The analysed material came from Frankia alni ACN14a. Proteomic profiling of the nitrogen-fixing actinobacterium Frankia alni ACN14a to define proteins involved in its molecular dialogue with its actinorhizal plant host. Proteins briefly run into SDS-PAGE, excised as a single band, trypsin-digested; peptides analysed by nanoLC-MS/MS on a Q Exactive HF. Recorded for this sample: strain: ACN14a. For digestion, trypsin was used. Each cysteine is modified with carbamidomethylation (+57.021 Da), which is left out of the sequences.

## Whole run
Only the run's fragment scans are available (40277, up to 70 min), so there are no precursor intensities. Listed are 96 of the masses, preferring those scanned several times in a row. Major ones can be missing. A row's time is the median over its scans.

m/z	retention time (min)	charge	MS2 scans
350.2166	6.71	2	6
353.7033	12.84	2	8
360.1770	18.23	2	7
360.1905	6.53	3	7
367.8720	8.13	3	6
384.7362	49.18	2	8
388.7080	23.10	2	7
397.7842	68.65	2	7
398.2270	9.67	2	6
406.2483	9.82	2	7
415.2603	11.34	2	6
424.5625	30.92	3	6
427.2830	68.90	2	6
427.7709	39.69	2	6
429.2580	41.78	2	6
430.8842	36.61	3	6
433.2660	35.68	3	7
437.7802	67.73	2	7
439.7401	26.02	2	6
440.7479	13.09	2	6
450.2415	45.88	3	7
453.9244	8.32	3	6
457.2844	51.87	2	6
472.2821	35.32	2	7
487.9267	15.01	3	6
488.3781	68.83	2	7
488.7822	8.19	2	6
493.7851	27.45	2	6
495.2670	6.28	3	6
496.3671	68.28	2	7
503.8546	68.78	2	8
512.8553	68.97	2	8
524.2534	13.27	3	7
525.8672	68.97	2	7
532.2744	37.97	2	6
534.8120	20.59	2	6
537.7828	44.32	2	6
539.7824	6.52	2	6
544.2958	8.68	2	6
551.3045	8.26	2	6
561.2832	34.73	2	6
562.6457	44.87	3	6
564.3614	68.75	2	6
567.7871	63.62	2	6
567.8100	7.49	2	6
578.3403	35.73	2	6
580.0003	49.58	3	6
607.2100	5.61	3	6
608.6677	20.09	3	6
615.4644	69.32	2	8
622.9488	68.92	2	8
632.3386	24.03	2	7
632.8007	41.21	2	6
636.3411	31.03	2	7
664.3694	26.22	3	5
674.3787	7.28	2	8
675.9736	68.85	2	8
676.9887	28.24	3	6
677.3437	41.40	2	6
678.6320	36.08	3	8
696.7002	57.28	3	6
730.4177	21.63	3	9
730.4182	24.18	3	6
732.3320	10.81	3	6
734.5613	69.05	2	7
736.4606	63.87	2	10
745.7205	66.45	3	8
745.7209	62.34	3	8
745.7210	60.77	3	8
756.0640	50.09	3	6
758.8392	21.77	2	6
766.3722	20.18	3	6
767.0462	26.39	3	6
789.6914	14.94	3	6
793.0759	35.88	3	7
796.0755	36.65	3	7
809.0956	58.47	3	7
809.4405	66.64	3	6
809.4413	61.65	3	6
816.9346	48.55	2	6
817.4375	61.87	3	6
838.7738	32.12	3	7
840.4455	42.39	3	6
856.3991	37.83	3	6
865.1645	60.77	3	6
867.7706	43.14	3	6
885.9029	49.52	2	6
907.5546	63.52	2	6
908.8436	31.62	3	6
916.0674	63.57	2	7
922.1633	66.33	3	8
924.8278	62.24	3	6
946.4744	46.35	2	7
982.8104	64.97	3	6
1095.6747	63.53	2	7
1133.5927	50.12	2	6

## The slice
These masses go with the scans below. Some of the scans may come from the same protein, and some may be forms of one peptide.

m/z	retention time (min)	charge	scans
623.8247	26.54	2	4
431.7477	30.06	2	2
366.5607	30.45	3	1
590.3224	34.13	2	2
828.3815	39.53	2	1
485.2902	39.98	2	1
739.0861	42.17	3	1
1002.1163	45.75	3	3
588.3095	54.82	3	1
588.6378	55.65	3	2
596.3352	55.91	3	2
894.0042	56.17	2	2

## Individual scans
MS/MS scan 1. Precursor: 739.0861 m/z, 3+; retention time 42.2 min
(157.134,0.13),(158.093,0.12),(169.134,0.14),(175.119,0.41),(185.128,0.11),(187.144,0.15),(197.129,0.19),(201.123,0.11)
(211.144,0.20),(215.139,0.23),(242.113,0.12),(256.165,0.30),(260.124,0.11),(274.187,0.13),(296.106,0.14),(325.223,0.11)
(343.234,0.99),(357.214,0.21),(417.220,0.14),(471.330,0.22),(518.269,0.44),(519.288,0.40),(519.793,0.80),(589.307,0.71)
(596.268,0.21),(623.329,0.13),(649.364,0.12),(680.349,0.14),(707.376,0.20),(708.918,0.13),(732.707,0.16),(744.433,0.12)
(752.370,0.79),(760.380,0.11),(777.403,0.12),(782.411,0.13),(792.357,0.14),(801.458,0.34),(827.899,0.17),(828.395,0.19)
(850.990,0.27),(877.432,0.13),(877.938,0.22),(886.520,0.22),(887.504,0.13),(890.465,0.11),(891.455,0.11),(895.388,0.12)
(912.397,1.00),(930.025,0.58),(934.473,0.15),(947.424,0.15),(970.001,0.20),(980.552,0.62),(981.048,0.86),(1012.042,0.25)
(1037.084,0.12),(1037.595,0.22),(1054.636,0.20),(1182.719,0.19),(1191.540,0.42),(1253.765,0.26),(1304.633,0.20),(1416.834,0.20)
Best candidate: AALTSAVNAYAKDQNLLKPVK
Reliability: very high
Runners-up: -
Source protein: DNA gyrase subunit B (gyrB, Q0RUP2)
Fragment ions: int. TSA-18 = 242.113, b3 = 256.165, int. TSA = 260.124, y3-18 = 325.223, y3 = 343.234, b4 = 357.214, y4 = 471.330, y12^2 = 708.918, y13^2 = 744.433, b9-17 = 782.411, y14^2 = 801.458, y15^2 = 850.990, y16^2 = 886.520, y17^2 = 930.025, y18^2 = 980.552, y18^2 iso1 = 981.048, y19^2 = 1037.084, y9-17 = 1037.595, y9 = 1054.636, y10 = 1182.719, y11 = 1253.765, y12 = 1416.834
Another precursor seems to contribute: FPHLQGPPSDDICYATQNR/3 at m/z 739.34, with y1 = 175.119, y3 = 417.220, y4 = 518.269, y5 = 589.307, b5 = 623.329, b6 = 680.349, y6 = 752.370, b7 = 777.403, y7 = 912.397, b11 = 1191.540, b12 = 1304.633

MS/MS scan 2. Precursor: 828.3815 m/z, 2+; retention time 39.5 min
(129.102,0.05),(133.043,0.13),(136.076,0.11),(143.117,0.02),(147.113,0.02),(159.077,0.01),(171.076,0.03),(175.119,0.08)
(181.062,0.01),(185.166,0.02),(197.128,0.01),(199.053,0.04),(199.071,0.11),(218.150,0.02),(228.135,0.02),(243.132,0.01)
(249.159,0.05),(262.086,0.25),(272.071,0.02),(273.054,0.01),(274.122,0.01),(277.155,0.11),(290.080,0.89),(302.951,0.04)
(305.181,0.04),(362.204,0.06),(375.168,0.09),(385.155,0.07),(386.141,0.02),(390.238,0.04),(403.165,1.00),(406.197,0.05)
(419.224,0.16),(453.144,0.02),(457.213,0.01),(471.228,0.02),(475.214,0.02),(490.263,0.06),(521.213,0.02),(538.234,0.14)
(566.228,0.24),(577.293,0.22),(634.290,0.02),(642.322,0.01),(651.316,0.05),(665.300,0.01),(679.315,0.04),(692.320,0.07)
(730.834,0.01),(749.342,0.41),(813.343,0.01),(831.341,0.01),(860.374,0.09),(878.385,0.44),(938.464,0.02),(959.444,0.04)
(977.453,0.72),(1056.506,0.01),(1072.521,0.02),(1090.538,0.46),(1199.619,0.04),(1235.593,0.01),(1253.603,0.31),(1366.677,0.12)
Best candidate: CELYIVEGDSAGGSAK
Reliability: very high
Runners-up: -
Source protein: DNA gyrase subunit B (gyrB, Q0RUP2)
Fragment ions: y1-18 = 129.102, a1 = 133.043, imm Y = 136.076, y1 = 147.113, int. SA = 159.077, y2 = 218.150, int. EL = 243.132, int. LY-28 = 249.159, a2 = 262.086, b2-18 = 272.071, int. LY = 277.155, b2 = 290.080, y3 = 305.181, y4 = 362.204, b3-18 = 385.155, int. LYI = 390.238, b3 = 403.165, int. ELY = 406.197, y5 = 419.224, y6 = 490.263, a4 = 538.234, b4 = 566.228, y7 = 577.293, a5 = 651.316, b5 = 679.315, y8 = 692.320, y9 = 749.342, y10-18 = 860.374, y10 = 878.385, y11-18 = 959.444, y11 = 977.453, y12-18 = 1072.521, y12 = 1090.538, y13-18 = 1235.593, y13 = 1253.603, y14 = 1366.677

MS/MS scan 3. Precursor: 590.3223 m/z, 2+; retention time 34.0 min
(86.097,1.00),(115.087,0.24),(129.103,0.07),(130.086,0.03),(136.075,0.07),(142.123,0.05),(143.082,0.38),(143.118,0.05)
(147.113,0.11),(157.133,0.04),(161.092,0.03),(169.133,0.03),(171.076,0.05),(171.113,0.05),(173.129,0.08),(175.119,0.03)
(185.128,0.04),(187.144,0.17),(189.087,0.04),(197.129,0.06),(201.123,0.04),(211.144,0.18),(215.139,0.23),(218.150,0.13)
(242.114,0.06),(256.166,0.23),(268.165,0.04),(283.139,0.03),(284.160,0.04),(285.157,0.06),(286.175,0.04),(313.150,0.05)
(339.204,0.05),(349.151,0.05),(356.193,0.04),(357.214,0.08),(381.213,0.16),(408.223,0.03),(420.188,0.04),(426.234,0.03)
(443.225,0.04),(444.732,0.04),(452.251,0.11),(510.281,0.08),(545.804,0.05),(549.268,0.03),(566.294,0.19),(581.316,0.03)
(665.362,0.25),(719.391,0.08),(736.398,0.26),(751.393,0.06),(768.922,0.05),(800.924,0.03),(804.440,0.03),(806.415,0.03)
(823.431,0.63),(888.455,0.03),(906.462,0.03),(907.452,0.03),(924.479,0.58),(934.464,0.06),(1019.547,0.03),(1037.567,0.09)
Against scan 1, this peptide measures about 1035.61 Da lighter. Recurring here: that scan's b3 and b4. Moved by the same mass: that scan's y10 to 147.113 (y1 here).
Best candidate: AALTSAVNAYAK
Reliability: very high
Runners-up: -
Source protein: DNA gyrase subunit B (gyrB, Q0RUP2)
Fragment ions: imm L/I = 86.097, a2 = 115.087, y1-18 = 129.103, y1-17 = 130.086, imm Y = 136.075, b2 = 143.082, int. AV-28 = 143.118, y1 = 147.113, int. AL-28 = 157.133, int. TS-28 = 161.092, int. TS-18 = 171.076, int. AV = 171.113, int. AL = 185.128, int. LT-28 = 187.144, int. TS = 189.087, int. LT-18 = 197.129, y2-17 = 201.123, int. LT = 215.139, y2 = 218.150, b3 = 256.166, int. ALT-18 = 268.165, int. AVN = 285.157, int. ALT = 286.175, b4-18 = 339.204, int. NAY = 349.151, int. AVNA = 356.193, b4 = 357.214, y3 = 381.213, int. NAYA = 420.188, b5-18 = 426.234, y4 = 452.251, y10-18^2 = 510.281, y11-18^2 = 545.804, y5-17 = 549.268, y5 = 566.294, parent-18^2 = 581.316, y6 = 665.362, y7 = 736.398, y8 = 823.431, y9-18 = 906.462, y9-17 = 907.452, y9 = 924.479, y10-18 = 1019.547, y10 = 1037.567

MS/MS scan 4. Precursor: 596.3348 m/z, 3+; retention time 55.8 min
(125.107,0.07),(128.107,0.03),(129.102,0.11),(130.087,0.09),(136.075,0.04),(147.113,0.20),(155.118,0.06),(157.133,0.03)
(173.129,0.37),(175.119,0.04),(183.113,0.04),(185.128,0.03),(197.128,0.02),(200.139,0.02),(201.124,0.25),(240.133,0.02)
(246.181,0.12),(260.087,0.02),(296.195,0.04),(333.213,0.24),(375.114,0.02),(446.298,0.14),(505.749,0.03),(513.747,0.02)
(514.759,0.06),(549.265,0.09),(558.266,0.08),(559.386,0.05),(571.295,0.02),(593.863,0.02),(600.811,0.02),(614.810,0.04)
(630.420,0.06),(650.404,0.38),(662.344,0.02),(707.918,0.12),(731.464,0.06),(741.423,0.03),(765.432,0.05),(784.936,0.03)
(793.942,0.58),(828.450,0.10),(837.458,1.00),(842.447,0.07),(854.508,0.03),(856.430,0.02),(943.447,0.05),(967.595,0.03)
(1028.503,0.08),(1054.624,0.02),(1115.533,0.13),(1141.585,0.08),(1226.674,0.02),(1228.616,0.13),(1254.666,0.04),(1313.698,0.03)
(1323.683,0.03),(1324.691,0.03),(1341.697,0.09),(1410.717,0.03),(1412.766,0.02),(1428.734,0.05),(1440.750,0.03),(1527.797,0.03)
Best candidate: LSGDDIREGLTAIISVK
Reliability: very high
Runners-up: -
Source protein: DNA gyrase subunit B (gyrB, Q0RUP2)
Fragment ions: y1-18 = 129.102, y1-17 = 130.087, y1 = 147.113, int. AI-28 = 157.133, a2 = 173.129, b2-18 = 183.113, int. AI = 185.128, b2 = 201.124, b3-18 = 240.133, y2 = 246.181, int. SGD = 260.087, y3 = 333.213, int. SGDD = 375.114, y4 = 446.298, y5 = 559.386, y11^2 = 593.863, b12^2 = 614.810, y6 = 630.420, y12^2 = 650.404, b13-18^2 = 662.344, y13^2 = 707.918, y7 = 731.464, y14^2 = 765.432, y15-18^2 = 784.936, y15^2 = 793.942, y16-18^2 = 828.450, y16^2 = 837.458, b9 = 943.447, b12 = 1228.616, a13 = 1313.698, b13-18 = 1323.683, b13-18 iso1 = 1324.691, b13 = 1341.697

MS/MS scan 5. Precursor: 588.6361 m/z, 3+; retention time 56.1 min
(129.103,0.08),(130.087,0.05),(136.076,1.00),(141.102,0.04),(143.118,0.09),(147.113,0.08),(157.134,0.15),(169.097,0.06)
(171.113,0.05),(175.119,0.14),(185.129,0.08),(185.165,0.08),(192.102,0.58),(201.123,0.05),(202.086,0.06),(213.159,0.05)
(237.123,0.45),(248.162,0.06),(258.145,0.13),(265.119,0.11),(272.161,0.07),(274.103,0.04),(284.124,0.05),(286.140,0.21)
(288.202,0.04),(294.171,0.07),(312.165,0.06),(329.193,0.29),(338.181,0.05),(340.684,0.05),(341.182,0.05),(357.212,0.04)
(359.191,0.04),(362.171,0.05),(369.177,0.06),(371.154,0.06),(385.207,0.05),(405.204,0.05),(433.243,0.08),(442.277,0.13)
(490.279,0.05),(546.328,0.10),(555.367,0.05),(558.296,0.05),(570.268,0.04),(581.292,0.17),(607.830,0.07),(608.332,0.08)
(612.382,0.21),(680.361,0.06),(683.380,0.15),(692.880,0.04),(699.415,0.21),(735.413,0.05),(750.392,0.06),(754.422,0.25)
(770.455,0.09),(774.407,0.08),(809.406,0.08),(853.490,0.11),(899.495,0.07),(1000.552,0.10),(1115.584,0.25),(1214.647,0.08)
Best candidate: YTN[Deamidated]GLVDFVAHLNATK
Reliability: very high
Runners-up: -
Source protein: DNA gyrase subunit B (gyrB, Q0RUP2)
Fragment ions: y1-18 = 129.103, y1-17 = 130.087, imm Y = 136.076, int. GL-28 = 143.118, y1 = 147.113, int. GL = 171.113, int. LV-28 = 185.165, int. LV = 213.159, a2 = 237.123, y2 = 248.162, b2 = 265.119, int. TN[Deamidated]G = 274.103, int. N[Deamidated]GL = 286.140, int. VDF = 362.171, int. N[Deamidated]GLV = 385.207, y4 = 433.243, y5 = 546.328, y10^2 = 558.296, y11^2 = 607.830, y11^2 iso1 = 608.332, y6 = 683.380, y13^2 = 692.880, y14^2 = 750.392, y7 = 754.422, b15^2 = 809.406, y8 = 853.490, y9 = 1000.552, y10 = 1115.584, y11 = 1214.647

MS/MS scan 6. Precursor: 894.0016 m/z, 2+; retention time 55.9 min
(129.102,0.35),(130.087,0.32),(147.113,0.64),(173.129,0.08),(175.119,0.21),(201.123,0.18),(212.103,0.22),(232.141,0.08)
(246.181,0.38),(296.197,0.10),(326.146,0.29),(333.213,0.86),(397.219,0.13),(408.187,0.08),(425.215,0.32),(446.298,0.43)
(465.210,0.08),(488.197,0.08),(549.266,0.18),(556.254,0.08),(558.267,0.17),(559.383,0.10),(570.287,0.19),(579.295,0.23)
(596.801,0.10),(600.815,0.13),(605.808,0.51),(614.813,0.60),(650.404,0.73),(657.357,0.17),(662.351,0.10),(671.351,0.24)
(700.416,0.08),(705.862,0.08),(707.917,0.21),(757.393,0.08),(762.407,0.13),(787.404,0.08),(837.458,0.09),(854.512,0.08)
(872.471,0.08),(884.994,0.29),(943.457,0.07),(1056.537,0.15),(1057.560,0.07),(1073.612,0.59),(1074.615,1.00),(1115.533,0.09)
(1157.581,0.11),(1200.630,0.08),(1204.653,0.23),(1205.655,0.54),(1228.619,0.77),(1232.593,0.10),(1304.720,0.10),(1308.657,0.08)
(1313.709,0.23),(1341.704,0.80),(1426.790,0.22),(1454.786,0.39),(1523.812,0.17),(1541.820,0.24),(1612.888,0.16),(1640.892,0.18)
Same neutral mass as scan 4, in a different charge state and at about the same time. The peaks in common include that scan's y1, y2, y3, y4, y5, y12^2, y13^2 and y16^2.
Best candidate: LSGDDIREGLTAIISVK
Reliability: very high
Runners-up: -
Source protein: DNA gyrase subunit B (gyrB, Q0RUP2)
Fragment ions: y1-18 = 129.102, y1-17 = 130.087, y1 = 147.113, a2 = 173.129, b2 = 201.123, y2 = 246.181, y3 = 333.213, y4 = 446.298, b5 = 488.197, y5 = 559.383, b11-18^2 = 570.287, b11^2 = 579.295, b12-18^2 = 605.808, b12^2 = 614.813, y12^2 = 650.404, b13-18^2 = 662.351, b13^2 = 671.351, y13^2 = 707.917, b15-18^2 = 762.407, y16^2 = 837.458, parent-18^2 = 884.994, b9 = 943.457, b10 = 1056.537, b11 = 1157.581, a12 = 1200.630, b12 = 1228.619, a13 = 1313.709, b13 = 1341.704, a14 = 1426.790, b14 = 1454.786, b15-18 = 1523.812, b15 = 1541.820, a16 = 1612.888, b16 = 1640.892

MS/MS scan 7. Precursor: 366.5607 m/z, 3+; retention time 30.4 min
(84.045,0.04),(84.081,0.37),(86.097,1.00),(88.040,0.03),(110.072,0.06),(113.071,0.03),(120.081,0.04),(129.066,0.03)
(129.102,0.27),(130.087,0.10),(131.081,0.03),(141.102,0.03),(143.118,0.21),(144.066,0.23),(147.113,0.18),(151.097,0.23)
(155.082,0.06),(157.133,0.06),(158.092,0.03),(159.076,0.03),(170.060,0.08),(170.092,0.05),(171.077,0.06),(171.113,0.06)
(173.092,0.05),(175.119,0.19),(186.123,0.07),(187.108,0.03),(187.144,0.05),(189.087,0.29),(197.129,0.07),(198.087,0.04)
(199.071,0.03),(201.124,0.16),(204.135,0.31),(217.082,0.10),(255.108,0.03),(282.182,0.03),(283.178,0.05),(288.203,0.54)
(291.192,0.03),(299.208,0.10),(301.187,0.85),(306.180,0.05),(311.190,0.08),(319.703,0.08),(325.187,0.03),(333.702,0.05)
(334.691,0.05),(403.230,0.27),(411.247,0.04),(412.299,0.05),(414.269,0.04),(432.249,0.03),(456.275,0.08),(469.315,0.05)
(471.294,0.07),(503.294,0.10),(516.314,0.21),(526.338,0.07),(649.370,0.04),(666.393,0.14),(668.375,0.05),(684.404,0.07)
Best candidate: KGLLGGTGLPGK
Reliability: very high
Runners-up: -
Source protein: DNA gyrase subunit B (gyrB, Q0RUP2)
Fragment ions: imm K-17 = 84.081, imm L/I = 86.097, y1-18 = 129.102, y1-17 = 130.087, int. GT-28 = 131.081, b3-18^2 = 141.102, int. GL-28 = 143.118, y1 = 147.113, y3^2 = 151.097, int. PG = 155.082, int. GT = 159.076, int. GL = 171.113, b2 = 186.123, y2-17 = 187.108, y2 = 204.135, b3-17 = 282.182, y3-18 = 283.178, b3 = 299.208, y3 = 301.187, y7-18^2 = 306.180, int. GLPG = 325.187, b8-18^2 = 333.702, y8-18^2 = 334.691, y4 = 414.269, b5 = 469.315, y5 = 471.294, b6 = 526.338, b8-18 = 666.393, y8-18 = 668.375, b8 = 684.404

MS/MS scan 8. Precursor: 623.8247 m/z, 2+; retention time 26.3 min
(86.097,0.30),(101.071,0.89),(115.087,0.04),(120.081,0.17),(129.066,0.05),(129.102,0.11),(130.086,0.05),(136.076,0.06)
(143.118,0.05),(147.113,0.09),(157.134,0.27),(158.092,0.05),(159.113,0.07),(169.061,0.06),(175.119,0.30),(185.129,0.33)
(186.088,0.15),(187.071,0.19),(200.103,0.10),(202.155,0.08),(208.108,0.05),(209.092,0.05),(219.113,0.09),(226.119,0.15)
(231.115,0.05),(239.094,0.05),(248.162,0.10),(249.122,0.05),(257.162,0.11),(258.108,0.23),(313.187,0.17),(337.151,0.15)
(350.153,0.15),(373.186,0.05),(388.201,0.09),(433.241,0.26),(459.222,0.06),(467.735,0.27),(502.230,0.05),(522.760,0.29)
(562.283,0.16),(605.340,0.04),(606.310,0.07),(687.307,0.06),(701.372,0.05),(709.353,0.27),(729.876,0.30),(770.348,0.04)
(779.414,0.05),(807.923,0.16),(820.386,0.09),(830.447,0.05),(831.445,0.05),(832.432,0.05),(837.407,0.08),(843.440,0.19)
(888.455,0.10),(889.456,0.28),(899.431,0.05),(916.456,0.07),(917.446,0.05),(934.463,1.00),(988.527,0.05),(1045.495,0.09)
Best candidate: LAQPQFEGQTK
Reliability: very high
Runners-up: -
Source protein: DNA gyrase subunit B (gyrB, Q0RUP2)
Fragment ions: imm L/I = 86.097, imm Q = 101.071, imm F = 120.081, y1-18 = 129.102, y1-17 = 130.086, y1 = 147.113, a2 = 157.134, int. GQ-28 = 158.092, int. EG-18 = 169.061, b2 = 185.129, int. GQ = 186.088, int. EG = 187.071, int. AQ = 200.103, int. QP = 226.119, y2 = 248.162, b3 = 313.187, int. PQF = 373.186, y4 = 433.241, y8-17^2 = 459.222, y8^2 = 467.735, int. PQFE = 502.230, y9-18^2 = 522.760, y5 = 562.283, int. PQFEGQ = 687.307, y6 = 709.353, y7-17 = 820.386, y7 = 837.407, y8-18 = 916.456, y8 = 934.463, y9-17 = 1045.495

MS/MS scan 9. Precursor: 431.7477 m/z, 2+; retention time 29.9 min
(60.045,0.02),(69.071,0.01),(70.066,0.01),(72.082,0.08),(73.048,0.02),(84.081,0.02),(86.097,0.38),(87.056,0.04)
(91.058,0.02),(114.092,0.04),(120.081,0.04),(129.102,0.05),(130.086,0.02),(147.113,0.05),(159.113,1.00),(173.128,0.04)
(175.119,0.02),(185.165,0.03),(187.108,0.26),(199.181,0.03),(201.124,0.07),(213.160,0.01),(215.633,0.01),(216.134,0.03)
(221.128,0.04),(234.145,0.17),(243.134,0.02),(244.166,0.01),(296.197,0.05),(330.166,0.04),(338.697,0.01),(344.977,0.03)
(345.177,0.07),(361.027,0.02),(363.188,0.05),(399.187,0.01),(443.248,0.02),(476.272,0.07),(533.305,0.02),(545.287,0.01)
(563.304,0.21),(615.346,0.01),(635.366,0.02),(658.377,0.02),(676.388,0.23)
Best candidate: SVISLESK
Reliability: very high
Runners-up: -
Source protein: DNA gyrase subunit B (gyrB, Q0RUP2)
Fragment ions: a1 = 60.045, imm V = 72.082, imm K-17 = 84.081, imm L/I = 86.097, y1-18 = 129.102, y1-17 = 130.086, y1 = 147.113, a2 = 159.113, int. IS-28 = 173.128, int. VI-28 = 185.165, b2 = 187.108, int. IS = 201.124, int. VI = 213.160, y2-18 = 216.134, y2 = 234.145, int. LE = 243.134, int. SLE = 330.166, y6^2 = 338.697, y3-18 = 345.177, y3 = 363.188, int. ISLE = 443.248, y4 = 476.272, y5 = 563.304, y6-18 = 658.377, y6 = 676.388

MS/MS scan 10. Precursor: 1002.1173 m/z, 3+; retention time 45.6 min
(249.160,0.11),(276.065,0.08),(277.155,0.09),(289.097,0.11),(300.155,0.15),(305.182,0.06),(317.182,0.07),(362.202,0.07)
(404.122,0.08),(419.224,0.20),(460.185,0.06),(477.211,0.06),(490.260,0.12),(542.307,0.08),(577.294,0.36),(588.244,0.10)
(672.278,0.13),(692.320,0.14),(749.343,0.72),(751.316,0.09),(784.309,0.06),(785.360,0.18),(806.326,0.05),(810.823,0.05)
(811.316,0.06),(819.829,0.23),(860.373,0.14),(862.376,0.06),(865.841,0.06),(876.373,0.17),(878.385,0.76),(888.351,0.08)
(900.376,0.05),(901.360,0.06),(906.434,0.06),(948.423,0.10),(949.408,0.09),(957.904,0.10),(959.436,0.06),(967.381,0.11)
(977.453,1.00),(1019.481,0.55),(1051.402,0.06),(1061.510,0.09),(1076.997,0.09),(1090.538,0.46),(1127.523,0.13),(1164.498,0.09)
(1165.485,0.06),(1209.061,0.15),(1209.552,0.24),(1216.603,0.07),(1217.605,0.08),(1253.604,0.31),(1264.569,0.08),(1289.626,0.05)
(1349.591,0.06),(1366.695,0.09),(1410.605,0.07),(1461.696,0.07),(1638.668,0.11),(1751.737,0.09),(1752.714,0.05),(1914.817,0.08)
Relative to scan 2, this peptide measures about 1348.58 Da heavier. Recurring here: that scan's y7, y8, y9, y10, y11, y12, y13 and y14. Shifted by that mass: that scan's b2 to 1638.668 (b13 here), b3 to 1751.737 (b14 here), b4 to 1914.817 (b15 here).
Best candidate: LADCQYTDPERCELYIVEGDSAGGSAK
Reliability: very high
Runners-up: -
Source protein: DNA gyrase subunit B (gyrB, Q0RUP2)
Fragment ions: int. LY-28 = 249.160, int. DC = 276.065, int. LY = 277.155, int. CQ = 289.097, b3 = 300.155, y3 = 305.182, y4 = 362.202, int. DCQ = 404.122, y5 = 419.224, b4 = 460.185, y6 = 490.260, y7 = 577.294, b5 = 588.244, int. PERCE = 672.278, y8 = 692.320, y9 = 749.343, b6 = 751.316, int. PERCEL = 785.360, b13-18^2 = 810.823, b13-17^2 = 811.316, b13^2 = 819.829, y10-18 = 860.373, b14^2 = 876.373, y10 = 878.385, y17^2 = 906.434, b15^2 = 957.904, y11-18 = 959.436, b8 = 967.381, y11 = 977.453, y19^2 = 1019.481, y20^2 = 1076.997, y12 = 1090.538, y21^2 = 1127.523, y22^2 = 1209.061, y13 = 1253.604, y23-17^2 = 1264.569, b11 = 1349.591, y14 = 1366.695, y25^2 = 1410.605, b13 = 1638.668, b14 = 1751.737, b15 = 1914.817

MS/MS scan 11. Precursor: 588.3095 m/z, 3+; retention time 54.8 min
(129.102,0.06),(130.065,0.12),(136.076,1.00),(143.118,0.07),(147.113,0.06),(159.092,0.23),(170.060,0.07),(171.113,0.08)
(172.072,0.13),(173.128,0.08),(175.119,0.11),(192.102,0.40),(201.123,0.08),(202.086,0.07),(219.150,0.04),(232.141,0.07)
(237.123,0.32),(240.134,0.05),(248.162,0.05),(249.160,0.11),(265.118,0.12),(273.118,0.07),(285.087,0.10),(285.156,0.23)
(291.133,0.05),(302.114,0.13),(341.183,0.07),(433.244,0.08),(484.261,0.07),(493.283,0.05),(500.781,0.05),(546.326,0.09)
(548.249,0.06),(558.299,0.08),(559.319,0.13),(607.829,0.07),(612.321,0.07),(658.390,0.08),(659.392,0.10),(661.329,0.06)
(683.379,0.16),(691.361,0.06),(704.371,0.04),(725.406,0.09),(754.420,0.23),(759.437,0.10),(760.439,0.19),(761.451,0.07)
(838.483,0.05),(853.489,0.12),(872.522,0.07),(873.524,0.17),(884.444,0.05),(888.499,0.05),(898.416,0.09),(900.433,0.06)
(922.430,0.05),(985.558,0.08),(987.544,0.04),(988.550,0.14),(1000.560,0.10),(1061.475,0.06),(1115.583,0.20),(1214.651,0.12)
Compared with scan 5, this peptide measures about 0.98 Da lighter. Recurring here: that scan's y6, y7, y8, y9, y10, y10^2, y11 and y11^2.
Best candidate: YTNGLVDFVAHLNATK
Reliability: very high
Runners-up: -
Source protein: DNA gyrase subunit B (gyrB, Q0RUP2)
Fragment ions: y1-18 = 129.102, imm Y = 136.076, y1 = 147.113, a2 = 237.123, y2 = 248.162, b2 = 265.118, int. TNG = 273.118, int. NGL = 285.156, y4 = 433.244, y9^2 = 500.781, y5 = 546.326, y10^2 = 558.299, y11^2 = 607.829, y6 = 683.379, y7 = 754.420, y8 = 853.489, y9 = 1000.560, y10 = 1115.583, y11 = 1214.651
Another precursor seems to contribute: WDLTVAELAR/2 at m/z 587.32, with y1 = 175.119, b2 = 302.114, y5 = 559.319, y6 = 658.390, y7 = 759.437, y8 = 872.522, y9 = 987.544

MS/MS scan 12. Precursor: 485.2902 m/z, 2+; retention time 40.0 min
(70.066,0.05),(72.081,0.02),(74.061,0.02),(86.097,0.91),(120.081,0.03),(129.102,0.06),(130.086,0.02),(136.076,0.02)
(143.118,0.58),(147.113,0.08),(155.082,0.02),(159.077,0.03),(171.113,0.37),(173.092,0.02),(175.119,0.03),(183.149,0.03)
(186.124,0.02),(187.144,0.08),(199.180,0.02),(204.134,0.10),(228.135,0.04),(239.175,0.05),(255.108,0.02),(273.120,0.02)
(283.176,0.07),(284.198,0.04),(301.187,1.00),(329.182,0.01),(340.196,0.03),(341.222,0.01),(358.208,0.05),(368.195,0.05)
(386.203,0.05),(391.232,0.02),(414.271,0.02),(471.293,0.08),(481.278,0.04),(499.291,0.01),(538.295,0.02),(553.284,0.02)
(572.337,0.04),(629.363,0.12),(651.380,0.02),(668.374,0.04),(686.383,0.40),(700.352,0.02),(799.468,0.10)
Against scan 7, this peptide measures about 128.09 Da lighter. Shared peaks include scan 7's y1, y2, y3, y4 and y5. Moved by the same mass: that scan's b3 to 171.113 (b2 here), b5 to 341.222 (b4 here).
Best candidate: GLLGGTGLPGK
Reliability: very high
Runners-up: -
Source protein: DNA gyrase subunit B (gyrB, Q0RUP2)
Fragment ions: imm P = 70.066, imm T = 74.061, imm L/I = 86.097, y1-18 = 129.102, y1-17 = 130.086, a2 = 143.118, y1 = 147.113, int. PG = 155.082, int. GT = 159.077, b2 = 171.113, y2-18 = 186.124, y2 = 204.134, int. LGG = 228.135, int. GGTG = 273.120, y3-18 = 283.176, b3 = 284.198, y3 = 301.187, int. LGGT = 329.182, b4 = 341.222, y9-18^2 = 391.232, y4 = 414.271, y5 = 471.293, b6-18 = 481.278, b6 = 499.291, b7-18 = 538.295, y6 = 572.337, y7 = 629.363, b8-18 = 651.380, y8-18 = 668.374, y8 = 686.383, y9 = 799.468

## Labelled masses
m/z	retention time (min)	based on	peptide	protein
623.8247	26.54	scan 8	LAQPQFEGQTK	gyrB
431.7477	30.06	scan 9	SVISLESK	gyrB
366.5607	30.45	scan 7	KGLLGGTGLPGK	gyrB
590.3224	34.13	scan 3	AALTSAVNAYAK	gyrB
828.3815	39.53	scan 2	CELYIVEGDSAGGSAK	gyrB
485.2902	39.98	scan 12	GLLGGTGLPGK	gyrB
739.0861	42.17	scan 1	AALTSAVNAYAKDQNLLKPVK	gyrB
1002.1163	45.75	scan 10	LADCQYTDPERCELYIVEGDSAGGSAK	gyrB
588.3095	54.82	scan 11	YTNGLVDFVAHLNATK	gyrB
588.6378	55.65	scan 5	YTN[Deamidated]GLVDFVAHLNATK	gyrB
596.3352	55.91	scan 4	LSGDDIREGLTAIISVK	gyrB
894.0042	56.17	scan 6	LSGDDIREGLTAIISVK	gyrB

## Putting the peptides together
- Scans 1, 2, 3, 4, 5, 6, 7, 8, 9, 10, 11 and 12: 10 peptides of DNA gyrase subunit B (gyrB, Q0RUP2). These scans cover residues 228-243, 249-256, 297-317, 327-354 and 412-450 of its 656 residues.